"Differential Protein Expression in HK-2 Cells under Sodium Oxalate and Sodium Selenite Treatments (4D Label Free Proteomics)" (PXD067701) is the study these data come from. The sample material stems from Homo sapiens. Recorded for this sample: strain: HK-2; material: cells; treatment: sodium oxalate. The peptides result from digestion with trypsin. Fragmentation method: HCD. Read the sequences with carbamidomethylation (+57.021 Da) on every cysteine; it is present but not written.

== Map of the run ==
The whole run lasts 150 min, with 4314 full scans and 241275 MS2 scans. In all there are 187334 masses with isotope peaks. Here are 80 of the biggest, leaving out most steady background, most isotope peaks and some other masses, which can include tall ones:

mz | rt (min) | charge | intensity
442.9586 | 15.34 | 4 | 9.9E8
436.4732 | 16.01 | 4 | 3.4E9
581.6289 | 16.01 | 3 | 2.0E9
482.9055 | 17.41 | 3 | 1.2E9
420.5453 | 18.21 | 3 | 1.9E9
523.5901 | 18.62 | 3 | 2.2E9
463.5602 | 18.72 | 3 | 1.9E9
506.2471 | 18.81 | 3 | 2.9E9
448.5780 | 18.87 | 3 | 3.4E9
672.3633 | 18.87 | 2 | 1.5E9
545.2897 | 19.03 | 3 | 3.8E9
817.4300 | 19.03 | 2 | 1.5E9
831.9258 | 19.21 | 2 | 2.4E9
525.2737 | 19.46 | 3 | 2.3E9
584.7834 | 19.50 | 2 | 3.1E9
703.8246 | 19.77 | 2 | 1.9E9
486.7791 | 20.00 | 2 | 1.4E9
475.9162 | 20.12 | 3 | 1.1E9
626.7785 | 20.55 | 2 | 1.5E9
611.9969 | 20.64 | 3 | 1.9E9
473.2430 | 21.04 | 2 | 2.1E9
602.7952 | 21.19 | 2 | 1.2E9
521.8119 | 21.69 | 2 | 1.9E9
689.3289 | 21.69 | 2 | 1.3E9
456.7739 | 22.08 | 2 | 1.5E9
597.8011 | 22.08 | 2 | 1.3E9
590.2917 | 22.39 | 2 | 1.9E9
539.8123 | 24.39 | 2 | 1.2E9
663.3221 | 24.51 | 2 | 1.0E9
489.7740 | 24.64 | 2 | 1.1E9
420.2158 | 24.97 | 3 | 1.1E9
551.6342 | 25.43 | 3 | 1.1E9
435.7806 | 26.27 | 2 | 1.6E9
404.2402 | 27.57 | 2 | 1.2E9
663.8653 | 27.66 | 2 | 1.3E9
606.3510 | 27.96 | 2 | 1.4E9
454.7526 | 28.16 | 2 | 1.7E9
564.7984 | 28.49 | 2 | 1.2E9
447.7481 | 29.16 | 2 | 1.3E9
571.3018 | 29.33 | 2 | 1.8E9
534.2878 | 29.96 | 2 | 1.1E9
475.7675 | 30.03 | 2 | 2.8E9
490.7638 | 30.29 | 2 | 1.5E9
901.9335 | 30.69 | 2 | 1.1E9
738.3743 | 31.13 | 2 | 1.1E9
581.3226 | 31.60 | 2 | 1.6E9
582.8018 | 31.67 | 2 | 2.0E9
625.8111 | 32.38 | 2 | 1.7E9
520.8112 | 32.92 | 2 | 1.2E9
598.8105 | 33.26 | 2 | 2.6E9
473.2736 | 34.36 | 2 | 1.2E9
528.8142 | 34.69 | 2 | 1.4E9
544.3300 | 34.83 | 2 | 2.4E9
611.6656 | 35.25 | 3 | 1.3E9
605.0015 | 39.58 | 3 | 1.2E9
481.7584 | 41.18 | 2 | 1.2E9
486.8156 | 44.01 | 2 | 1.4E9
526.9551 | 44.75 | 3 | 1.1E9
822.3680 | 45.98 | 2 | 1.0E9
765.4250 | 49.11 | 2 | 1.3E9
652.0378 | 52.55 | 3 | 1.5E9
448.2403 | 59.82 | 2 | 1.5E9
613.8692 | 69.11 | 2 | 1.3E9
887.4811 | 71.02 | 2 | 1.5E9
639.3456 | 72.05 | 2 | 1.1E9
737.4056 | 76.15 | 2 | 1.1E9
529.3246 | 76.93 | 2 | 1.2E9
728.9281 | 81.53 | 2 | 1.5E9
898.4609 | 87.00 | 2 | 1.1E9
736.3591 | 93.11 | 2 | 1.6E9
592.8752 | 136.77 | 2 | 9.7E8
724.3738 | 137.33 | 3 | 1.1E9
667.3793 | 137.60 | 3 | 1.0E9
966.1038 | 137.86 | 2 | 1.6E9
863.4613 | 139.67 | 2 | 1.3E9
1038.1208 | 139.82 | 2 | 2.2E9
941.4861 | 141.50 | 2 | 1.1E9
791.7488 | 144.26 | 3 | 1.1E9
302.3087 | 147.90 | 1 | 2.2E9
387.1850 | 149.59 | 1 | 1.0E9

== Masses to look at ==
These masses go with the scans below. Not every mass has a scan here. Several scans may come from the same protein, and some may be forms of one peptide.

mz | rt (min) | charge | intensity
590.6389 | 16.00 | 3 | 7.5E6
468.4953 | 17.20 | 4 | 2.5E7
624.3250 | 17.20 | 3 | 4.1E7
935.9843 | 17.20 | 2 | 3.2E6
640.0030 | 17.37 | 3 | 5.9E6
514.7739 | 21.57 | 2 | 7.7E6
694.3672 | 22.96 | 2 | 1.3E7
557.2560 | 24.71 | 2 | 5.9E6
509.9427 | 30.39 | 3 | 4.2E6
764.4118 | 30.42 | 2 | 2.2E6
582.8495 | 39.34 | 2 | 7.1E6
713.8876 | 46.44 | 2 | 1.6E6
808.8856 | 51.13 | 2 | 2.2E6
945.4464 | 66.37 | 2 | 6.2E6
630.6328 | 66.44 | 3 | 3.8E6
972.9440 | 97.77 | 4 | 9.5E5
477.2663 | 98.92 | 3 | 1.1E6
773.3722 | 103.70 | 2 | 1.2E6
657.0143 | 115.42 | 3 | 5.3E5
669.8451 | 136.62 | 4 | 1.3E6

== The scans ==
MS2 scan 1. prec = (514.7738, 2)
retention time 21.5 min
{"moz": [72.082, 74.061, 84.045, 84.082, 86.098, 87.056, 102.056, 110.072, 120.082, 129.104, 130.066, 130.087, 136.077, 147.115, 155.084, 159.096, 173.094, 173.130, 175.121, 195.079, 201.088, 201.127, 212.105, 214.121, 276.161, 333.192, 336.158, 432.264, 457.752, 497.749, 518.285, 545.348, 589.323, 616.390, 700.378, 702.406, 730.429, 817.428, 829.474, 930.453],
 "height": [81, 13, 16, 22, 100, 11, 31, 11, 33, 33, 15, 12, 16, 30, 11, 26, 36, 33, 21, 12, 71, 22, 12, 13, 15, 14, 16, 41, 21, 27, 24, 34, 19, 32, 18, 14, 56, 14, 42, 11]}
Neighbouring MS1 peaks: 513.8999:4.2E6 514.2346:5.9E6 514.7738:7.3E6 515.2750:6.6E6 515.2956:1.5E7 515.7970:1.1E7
Shortlist:
1. NPDLALEEK (high, 99%)
Ions assigned:
ion	m/z
imm. E-H2O	84.045
imm. K-NH3	84.082
imm. L/I	86.098
a1	87.056
imm. E	102.056
y1-H2O	129.104
y1-NH3	130.087
y1	147.115
b2-NH3	195.079
b2	212.105
y2	276.161
y8++	457.752
y4	518.285
y5	589.323
y6	702.406
y7	817.428

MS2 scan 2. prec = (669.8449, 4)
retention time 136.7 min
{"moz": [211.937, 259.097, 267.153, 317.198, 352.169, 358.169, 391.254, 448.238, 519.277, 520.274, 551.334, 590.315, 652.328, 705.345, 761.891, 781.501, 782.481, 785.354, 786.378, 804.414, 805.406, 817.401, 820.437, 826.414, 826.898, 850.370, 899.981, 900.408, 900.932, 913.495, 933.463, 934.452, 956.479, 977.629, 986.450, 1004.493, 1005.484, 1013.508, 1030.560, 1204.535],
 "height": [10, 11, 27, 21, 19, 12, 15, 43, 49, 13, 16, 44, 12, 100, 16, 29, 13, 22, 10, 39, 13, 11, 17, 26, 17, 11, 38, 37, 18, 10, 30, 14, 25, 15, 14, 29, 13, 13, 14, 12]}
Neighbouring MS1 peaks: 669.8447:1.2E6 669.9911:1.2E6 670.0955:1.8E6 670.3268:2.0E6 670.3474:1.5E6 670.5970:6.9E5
Shortlist:
1. FFEEVLLFEDELHDHGVSSLSVK (low, 60%)
Ions assigned:
ion	m/z
a2	267.153
y14++	761.891
y15-H2O++	817.401
y15++	826.414
y9	913.495
y17++	956.479
y18-NH3++	1004.493

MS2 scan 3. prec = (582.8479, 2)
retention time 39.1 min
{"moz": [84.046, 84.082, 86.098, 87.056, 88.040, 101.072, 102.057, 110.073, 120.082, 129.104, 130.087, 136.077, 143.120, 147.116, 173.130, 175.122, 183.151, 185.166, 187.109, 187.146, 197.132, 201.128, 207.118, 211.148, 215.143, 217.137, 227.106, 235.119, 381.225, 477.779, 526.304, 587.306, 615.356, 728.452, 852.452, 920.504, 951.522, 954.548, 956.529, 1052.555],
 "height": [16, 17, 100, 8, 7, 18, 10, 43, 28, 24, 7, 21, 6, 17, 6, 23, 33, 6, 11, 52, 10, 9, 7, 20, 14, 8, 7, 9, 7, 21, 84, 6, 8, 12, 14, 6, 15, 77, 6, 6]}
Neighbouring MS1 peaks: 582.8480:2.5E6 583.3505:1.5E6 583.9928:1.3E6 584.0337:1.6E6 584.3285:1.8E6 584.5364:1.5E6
Shortlist:
1. LPPEIQLAQR (high, 99%)
Ions assigned:
ion	m/z
imm. E-H2O	84.046
imm. L/I	86.098
imm. Q	101.072
imm. E	102.057
y1	175.122
a2	183.151
b2	211.148
internal-PE	227.106
y8++	477.779
y9++	526.304
y5	615.356
y6	728.452
y8	954.548

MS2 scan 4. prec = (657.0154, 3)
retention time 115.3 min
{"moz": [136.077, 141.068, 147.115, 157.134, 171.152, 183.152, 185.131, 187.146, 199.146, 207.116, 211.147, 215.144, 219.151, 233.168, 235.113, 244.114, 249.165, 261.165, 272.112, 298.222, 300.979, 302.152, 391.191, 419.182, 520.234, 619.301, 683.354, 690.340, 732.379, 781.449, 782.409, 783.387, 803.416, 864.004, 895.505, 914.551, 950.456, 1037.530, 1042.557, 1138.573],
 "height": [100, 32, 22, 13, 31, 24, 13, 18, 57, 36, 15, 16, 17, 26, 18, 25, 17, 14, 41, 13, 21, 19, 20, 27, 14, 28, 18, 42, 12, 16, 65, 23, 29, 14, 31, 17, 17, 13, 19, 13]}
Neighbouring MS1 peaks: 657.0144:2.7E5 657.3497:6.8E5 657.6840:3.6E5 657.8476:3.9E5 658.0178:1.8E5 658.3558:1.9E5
Shortlist:
1. VVVPIYCTSFLAVEEDK (high, 99%)
Ions assigned:
ion	m/z
imm. Y	136.077
y1	147.115
a2	171.152
b2	199.146
y3	391.191
y4	520.234
y5	619.301
y6	690.340
y7	803.416
y9	1037.530
y10	1138.573

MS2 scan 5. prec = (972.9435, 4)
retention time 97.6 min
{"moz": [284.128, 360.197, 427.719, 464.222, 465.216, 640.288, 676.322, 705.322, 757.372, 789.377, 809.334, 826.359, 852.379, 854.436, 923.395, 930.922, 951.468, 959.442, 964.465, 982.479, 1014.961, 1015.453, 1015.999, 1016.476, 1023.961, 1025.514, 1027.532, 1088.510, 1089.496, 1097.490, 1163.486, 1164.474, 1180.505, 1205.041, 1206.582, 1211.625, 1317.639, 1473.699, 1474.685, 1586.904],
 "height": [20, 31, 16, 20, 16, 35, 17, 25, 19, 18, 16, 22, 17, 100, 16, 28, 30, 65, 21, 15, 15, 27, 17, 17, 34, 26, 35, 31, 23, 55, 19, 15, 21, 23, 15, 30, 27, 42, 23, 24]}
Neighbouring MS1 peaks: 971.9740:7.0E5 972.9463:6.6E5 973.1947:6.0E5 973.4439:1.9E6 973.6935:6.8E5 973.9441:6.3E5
Shortlist:
1. DAPWNNQPDAAWNSQFEGPWNSQHEQPPWGGGQR (fairly high, 90%)
Ions assigned:
ion	m/z
b3	284.128
y3	360.197
y8++	427.719
internal-PWNNQ	640.288
y7	757.372
y14++	789.377
b7-NH3	809.334
b7	826.359
y8	854.436
b8	923.395
y16++	930.922
y17++	959.442
y9	982.479
y18-H2O++	1014.961
y18-NH3++	1015.453
y18++	1023.961
y19-H2O++	1088.510
y19++	1097.490
b11-NH3	1163.486
b11	1180.505
y21++	1205.041

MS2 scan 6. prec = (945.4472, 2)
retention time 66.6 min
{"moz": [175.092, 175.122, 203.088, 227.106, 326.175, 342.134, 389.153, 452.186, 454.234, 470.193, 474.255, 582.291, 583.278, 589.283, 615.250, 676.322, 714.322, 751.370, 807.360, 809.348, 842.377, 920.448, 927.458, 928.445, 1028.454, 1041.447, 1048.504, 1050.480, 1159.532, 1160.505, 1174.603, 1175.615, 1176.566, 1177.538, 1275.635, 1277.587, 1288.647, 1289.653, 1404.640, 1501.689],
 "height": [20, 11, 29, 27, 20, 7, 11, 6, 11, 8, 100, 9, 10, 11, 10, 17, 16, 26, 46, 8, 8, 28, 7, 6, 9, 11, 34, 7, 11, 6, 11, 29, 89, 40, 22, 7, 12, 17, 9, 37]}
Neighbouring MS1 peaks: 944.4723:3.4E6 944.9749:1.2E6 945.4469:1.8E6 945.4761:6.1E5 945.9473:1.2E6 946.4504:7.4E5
Shortlist:
1. AMADPEVQQIMSDPAMR (high, 99%)
Ions assigned:
ion	m/z
a2	175.092
y1	175.122
b2	203.088
internal-PE	227.106
internal-PEV	326.175
internal-DPE	342.134
b4	389.153
internal-PEVQ	454.234
y4	474.255
y5	589.283
b6	615.250
y6	676.322
b7	714.322
y13++	751.370
y7	807.360
b8	842.377
y8	920.448
y9	1048.504
y10-NH3	1159.532
y10	1176.566
y11	1275.635

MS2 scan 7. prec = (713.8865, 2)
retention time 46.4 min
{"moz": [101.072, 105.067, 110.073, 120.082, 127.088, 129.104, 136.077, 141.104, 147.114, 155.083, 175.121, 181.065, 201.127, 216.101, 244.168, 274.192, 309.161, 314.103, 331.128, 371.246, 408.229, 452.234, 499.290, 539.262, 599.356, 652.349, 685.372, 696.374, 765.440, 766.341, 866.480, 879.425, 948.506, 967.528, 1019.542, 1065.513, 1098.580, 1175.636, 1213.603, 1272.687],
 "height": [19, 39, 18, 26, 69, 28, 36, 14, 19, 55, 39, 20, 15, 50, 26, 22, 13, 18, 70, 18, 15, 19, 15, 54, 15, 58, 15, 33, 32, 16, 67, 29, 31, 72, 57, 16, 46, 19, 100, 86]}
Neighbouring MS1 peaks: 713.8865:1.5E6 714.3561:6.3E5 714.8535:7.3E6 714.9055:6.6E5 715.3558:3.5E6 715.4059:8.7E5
Shortlist:
1. GPPGVASACQLLTR (high, 99%)
Ions assigned:
ion	m/z
imm. Q	101.072
a2	127.088
b2	155.083
y1	175.121
b4	309.161
y3-H2O	371.246
b5	408.229
y13++	685.372
y8	948.506
y9	1019.542
y11	1175.636
y12	1272.687

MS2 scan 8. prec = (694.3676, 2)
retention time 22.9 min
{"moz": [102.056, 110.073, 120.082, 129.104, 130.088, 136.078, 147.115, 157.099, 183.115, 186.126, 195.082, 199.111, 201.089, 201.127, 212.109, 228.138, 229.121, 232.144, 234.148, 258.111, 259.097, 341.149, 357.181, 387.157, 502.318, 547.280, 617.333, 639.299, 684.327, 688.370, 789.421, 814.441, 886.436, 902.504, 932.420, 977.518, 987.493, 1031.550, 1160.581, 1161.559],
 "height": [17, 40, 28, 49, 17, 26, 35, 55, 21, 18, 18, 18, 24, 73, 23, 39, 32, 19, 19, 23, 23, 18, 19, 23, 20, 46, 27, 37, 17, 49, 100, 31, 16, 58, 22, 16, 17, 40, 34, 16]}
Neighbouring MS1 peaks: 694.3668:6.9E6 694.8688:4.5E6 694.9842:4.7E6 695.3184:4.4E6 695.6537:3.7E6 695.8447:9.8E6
Shortlist:
1. VGAEELTADQNLK (high, 99%)
Ions assigned:
ion	m/z
imm. E	102.056
a2	129.104
y1-NH3	130.088
y1	147.115
b2	157.099
internal-AE	201.089
b3	228.138
internal-GAE	258.111
internal-EE	259.097
b4	357.181
internal-GAEE	387.157
y5	617.333
y6	688.370
y7	789.421
y8	902.504
y9	1031.550
Probable co-eluting peptide: NPEVEFCGYTTTHPSESK (3+, m/z 694.99): y2 234.148, b3 341.149, y5 547.280, y8 886.436, y9 987.493

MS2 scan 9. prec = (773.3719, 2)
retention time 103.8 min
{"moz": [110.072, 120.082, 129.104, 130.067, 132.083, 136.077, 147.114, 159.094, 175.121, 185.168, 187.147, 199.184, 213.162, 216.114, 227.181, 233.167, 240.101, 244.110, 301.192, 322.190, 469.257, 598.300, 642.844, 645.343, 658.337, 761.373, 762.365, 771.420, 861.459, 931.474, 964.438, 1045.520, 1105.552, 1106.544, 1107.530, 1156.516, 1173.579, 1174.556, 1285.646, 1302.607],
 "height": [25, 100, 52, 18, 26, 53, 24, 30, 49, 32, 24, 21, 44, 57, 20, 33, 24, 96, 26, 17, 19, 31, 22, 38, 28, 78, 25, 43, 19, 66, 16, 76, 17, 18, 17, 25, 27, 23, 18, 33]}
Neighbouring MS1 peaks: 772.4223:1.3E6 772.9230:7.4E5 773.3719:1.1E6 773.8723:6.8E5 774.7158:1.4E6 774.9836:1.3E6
Shortlist:
1. GWEQNGLYEFFR (high, 99%)
Ions assigned:
ion	m/z
imm. F	120.082
imm. Y	136.077
imm. W	159.094
y1	175.121
a2	216.114
b2	244.110
y2	322.190
y3	469.257
y4	598.300
y5	761.373
y7	931.474
y8	1045.520
y9	1173.579

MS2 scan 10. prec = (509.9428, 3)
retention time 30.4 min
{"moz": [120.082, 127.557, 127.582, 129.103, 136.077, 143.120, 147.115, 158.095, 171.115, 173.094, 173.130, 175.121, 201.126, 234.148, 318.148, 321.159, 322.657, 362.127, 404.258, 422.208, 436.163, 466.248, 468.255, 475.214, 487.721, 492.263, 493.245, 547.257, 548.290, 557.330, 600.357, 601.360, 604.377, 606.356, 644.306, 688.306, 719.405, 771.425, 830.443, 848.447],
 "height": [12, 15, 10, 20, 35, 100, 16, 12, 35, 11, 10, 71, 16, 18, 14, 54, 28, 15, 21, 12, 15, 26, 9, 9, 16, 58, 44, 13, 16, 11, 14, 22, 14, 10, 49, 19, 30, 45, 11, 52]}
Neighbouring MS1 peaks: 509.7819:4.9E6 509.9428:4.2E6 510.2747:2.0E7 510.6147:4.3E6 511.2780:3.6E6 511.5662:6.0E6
Shortlist:
1. FRPGVVDLPEENR (fairly high, 90%)
Ions assigned:
ion	m/z
imm. F	120.082
y1-NH3	158.095
y1	175.121
y5++	322.657
internal-PGVVD	468.255
y4	547.257
b5	557.330
y5	644.306
b7	771.425

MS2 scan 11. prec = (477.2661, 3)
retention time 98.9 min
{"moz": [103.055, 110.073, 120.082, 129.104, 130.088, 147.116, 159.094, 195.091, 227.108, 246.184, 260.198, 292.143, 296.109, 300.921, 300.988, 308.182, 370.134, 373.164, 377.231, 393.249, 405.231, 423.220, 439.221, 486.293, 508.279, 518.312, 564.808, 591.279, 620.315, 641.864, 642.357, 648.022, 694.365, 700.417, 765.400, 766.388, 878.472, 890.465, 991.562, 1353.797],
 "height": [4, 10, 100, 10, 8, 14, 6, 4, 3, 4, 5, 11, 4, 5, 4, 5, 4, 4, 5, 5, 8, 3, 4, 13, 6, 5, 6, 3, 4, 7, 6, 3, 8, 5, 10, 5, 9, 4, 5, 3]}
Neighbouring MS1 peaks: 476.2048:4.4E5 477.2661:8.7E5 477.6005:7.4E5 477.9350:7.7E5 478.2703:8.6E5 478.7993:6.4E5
Shortlist:
1. FPGHLLAWDFVK (high, 99%)
Ions assigned:
ion	m/z
imm. H	110.073
imm. F	120.082
y1-H2O	129.104
y1-NH3	130.088
y1	147.116
imm. W	159.094
y2	246.184
internal-PGH	292.143
y3	393.249
y4	508.279
internal-PGHLL	518.312
y9++	564.808
y5	694.365
y6	765.400
y7	878.472
y8	991.562

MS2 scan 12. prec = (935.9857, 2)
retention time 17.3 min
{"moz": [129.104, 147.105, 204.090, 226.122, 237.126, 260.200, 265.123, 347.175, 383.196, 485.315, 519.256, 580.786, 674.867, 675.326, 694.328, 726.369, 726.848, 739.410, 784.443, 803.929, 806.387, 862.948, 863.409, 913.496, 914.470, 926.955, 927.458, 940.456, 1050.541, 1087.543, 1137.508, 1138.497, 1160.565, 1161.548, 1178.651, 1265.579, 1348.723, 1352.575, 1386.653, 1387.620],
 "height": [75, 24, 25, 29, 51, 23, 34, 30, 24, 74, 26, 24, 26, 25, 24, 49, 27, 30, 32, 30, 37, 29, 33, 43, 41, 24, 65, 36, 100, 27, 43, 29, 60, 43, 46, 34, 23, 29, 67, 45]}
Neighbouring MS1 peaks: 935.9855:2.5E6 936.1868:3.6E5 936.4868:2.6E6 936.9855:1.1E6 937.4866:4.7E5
Shortlist:
1. TYEEGLKHEANNPQLK (fairly high, 90%)
Ions assigned:
ion	m/z
y1-H2O	129.104
internal-PQ	226.122
a2	237.126
y2	260.200
b2	265.123
y4	485.315
y13++	739.410
y7	784.443
y14++	803.929
b14++	806.387
y8	913.496
precursor-NH3++	927.458
b8-H2O	940.456
y9	1050.541
y10	1178.651
b12	1386.653

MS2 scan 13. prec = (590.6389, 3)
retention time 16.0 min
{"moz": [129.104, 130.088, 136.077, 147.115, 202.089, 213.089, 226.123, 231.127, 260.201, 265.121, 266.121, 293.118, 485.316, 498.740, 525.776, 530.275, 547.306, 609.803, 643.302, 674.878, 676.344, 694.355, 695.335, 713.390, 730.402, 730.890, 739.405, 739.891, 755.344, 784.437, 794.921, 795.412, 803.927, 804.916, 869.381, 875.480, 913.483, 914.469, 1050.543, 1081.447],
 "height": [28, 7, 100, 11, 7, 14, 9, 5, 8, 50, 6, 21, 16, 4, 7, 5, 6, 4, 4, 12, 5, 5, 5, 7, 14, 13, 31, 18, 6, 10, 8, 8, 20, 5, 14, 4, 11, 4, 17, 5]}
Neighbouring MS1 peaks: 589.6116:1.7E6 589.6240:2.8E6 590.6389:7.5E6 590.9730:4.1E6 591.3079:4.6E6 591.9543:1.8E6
Compared with scan 12, the neutral mass is about 101.06 Da lighter. Shared peaks include that scan's y2, y4, y7, y8, y9, y13++ and y14++.
Shortlist:
1. YEEGLKHEANNPQLK (high, 99%)
Ions assigned:
ion	m/z
y1-H2O	129.104
y1-NH3	130.088
imm. Y	136.077
y1	147.115
internal-PQ	226.123
y2	260.201
a2	265.121
b2	293.118
y4	485.316
y9++	525.776
b11++	643.302
y12++	674.878
y6	713.390
y13-H2O++	730.402
y13-NH3++	730.890
y13++	739.405
y7	784.437
y14-H2O++	794.921
y14-NH3++	795.412
y14++	803.927
y8	913.483
y9	1050.543

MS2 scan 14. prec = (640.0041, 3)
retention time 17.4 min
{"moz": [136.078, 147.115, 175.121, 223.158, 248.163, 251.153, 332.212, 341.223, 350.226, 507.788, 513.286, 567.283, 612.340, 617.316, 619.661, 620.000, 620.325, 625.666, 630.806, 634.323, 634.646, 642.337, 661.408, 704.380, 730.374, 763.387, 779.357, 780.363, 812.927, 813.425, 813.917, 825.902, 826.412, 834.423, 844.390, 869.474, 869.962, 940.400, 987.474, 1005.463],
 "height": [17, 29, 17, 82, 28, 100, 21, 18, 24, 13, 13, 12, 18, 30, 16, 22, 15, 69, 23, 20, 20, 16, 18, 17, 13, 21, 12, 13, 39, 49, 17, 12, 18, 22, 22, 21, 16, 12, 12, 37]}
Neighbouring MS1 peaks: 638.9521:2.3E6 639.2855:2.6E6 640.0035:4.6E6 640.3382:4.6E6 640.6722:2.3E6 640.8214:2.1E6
Shortlist:
1. HLVYESDQNKDGK[+43.0058]LTK (low, 50%)
2. HLVYESDQNK[+43.0058]DGKLTK (very low, 30%)
Ions assigned, taking the likeliest candidate:
ion	m/z
imm. Y	136.078
y1	147.115
a2	223.158
y2	248.163
b2	251.153
b3-H2O	332.212
b3	350.226
b4	513.286
precursor-NH3+++	634.323
b5	642.337
y14-NH3++	825.902
y14++	834.423
b7	844.390

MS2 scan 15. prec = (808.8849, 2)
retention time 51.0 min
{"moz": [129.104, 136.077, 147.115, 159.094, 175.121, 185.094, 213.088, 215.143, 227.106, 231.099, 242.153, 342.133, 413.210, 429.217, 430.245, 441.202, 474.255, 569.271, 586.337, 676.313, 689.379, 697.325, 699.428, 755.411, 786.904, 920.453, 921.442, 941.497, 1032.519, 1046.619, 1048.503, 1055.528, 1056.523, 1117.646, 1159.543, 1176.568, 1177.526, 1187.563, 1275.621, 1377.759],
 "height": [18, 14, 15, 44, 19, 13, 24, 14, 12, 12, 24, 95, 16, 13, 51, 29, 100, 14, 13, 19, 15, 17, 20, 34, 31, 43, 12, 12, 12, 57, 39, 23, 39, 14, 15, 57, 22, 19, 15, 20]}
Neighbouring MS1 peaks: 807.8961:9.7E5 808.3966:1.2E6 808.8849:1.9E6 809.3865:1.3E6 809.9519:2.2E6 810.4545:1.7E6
Against scan 6, the neutral mass is about 273.12 Da lighter. The peaks in common include scan 6's y1, y4, y6, y8, y9, y10 and y11. Moved by the same mass: scan 6's b6 to 342.133 (b3 here), b7 to 441.202 (b4 here).
Shortlist:
1. DPEVQQIMSDPAMR (high, 99%)
Ions assigned:
ion	m/z
y1	175.121
a2	185.094
b2	213.088
internal-PE	227.106
internal-QI	242.153
b3	342.133
a4	413.210
b4	441.202
y4	474.255
b5	569.271
y6	676.313
b6	697.325
y8	920.453
y9	1048.503
y10-NH3	1159.543
y10	1176.568
y11	1275.621

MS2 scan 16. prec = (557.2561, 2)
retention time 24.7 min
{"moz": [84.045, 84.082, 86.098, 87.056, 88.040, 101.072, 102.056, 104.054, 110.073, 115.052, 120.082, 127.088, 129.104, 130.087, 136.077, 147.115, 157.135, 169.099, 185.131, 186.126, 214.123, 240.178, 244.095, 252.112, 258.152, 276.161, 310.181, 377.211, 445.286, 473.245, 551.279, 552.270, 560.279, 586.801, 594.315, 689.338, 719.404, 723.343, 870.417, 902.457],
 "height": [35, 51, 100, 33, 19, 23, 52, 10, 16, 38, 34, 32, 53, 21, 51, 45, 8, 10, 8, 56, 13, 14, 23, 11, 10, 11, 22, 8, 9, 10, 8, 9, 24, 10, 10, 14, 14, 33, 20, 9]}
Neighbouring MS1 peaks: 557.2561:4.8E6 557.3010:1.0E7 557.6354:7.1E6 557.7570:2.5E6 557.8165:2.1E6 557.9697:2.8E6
Shortlist:
1. GGEFYSYYK (high, 99%)
Ions assigned:
ion	m/z
imm. E-H2O	84.045
imm. K-NH3	84.082
a2	87.056
imm. E	102.056
b2	115.052
imm. F	120.082
y1-H2O	129.104
y1-NH3	130.087
imm. Y	136.077
y1	147.115
b3	244.095
y2	310.181
y3	473.245
y4	560.279
y5	723.343
y6	870.417

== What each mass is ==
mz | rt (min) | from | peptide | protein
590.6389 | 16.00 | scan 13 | YEEGLKHEANNPQLK | STIP1
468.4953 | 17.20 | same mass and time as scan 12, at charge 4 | TYEEGLKHEANNPQLK | STIP1
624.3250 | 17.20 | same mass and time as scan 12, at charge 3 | TYEEGLKHEANNPQLK | STIP1
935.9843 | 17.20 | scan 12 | TYEEGLKHEANNPQLK | STIP1
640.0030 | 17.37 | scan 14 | HLVYESDQNKDGK[+43.0058]LTK (site uncertain) | CALU
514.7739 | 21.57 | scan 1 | NPDLALEEK | STIP1
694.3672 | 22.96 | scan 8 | VGAEELTADQNLK | RRP1
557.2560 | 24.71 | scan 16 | GGEFYSYYK | CHERP
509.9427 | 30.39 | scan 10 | FRPGVVDLPEENR | RAD21
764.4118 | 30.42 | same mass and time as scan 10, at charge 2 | FRPGVVDLPEENR | RAD21
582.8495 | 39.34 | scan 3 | LPPEIQLAQR | RRP1
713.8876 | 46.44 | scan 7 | GPPGVASACQLLTR | INTS5
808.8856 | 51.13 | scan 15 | DPEVQQIMSDPAMR | STIP1
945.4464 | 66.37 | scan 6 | AMADPEVQQIMSDPAMR | STIP1
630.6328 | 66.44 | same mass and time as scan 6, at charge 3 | AMADPEVQQIMSDPAMR | STIP1
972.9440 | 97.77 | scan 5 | DAPWNNQPDAAWNSQFEGPWNSQHEQPPWGGGQR | CHERP
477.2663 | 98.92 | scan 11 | FPGHLLAWDFVK | LNPEP
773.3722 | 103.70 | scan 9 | GWEQNGLYEFFR | CHERP
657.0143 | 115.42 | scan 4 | VVVPIYCTSFLAVEEDK | CHERP
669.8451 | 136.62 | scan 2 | FFEEVLLFEDELHDHGVSSLSVK (uncertain) | TIPRL, if the peptide is right

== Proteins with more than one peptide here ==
- Scans 1, 6, 12, 13 and 15: 5 peptides of Stress-induced-phosphoprotein 1 (STIP1, P31948). These scans cover residues 94-109, 356-364 and 489-505 of its 543 residues.
- Scans 3 and 8: 2 peptides of Ribosomal RNA processing protein 1 homolog A (RRP1, P56182). These scans cover residues 7-16 and 180-192 of its 461 residues.
- Scans 4, 5, 9 and 16: 4 peptides of Calcium homeostasis endoplasmic reticulum protein (CHERP, Q8IWX8). These scans cover residues 49-57, 240-256, 477-510 and 707-718 of its 916 residues.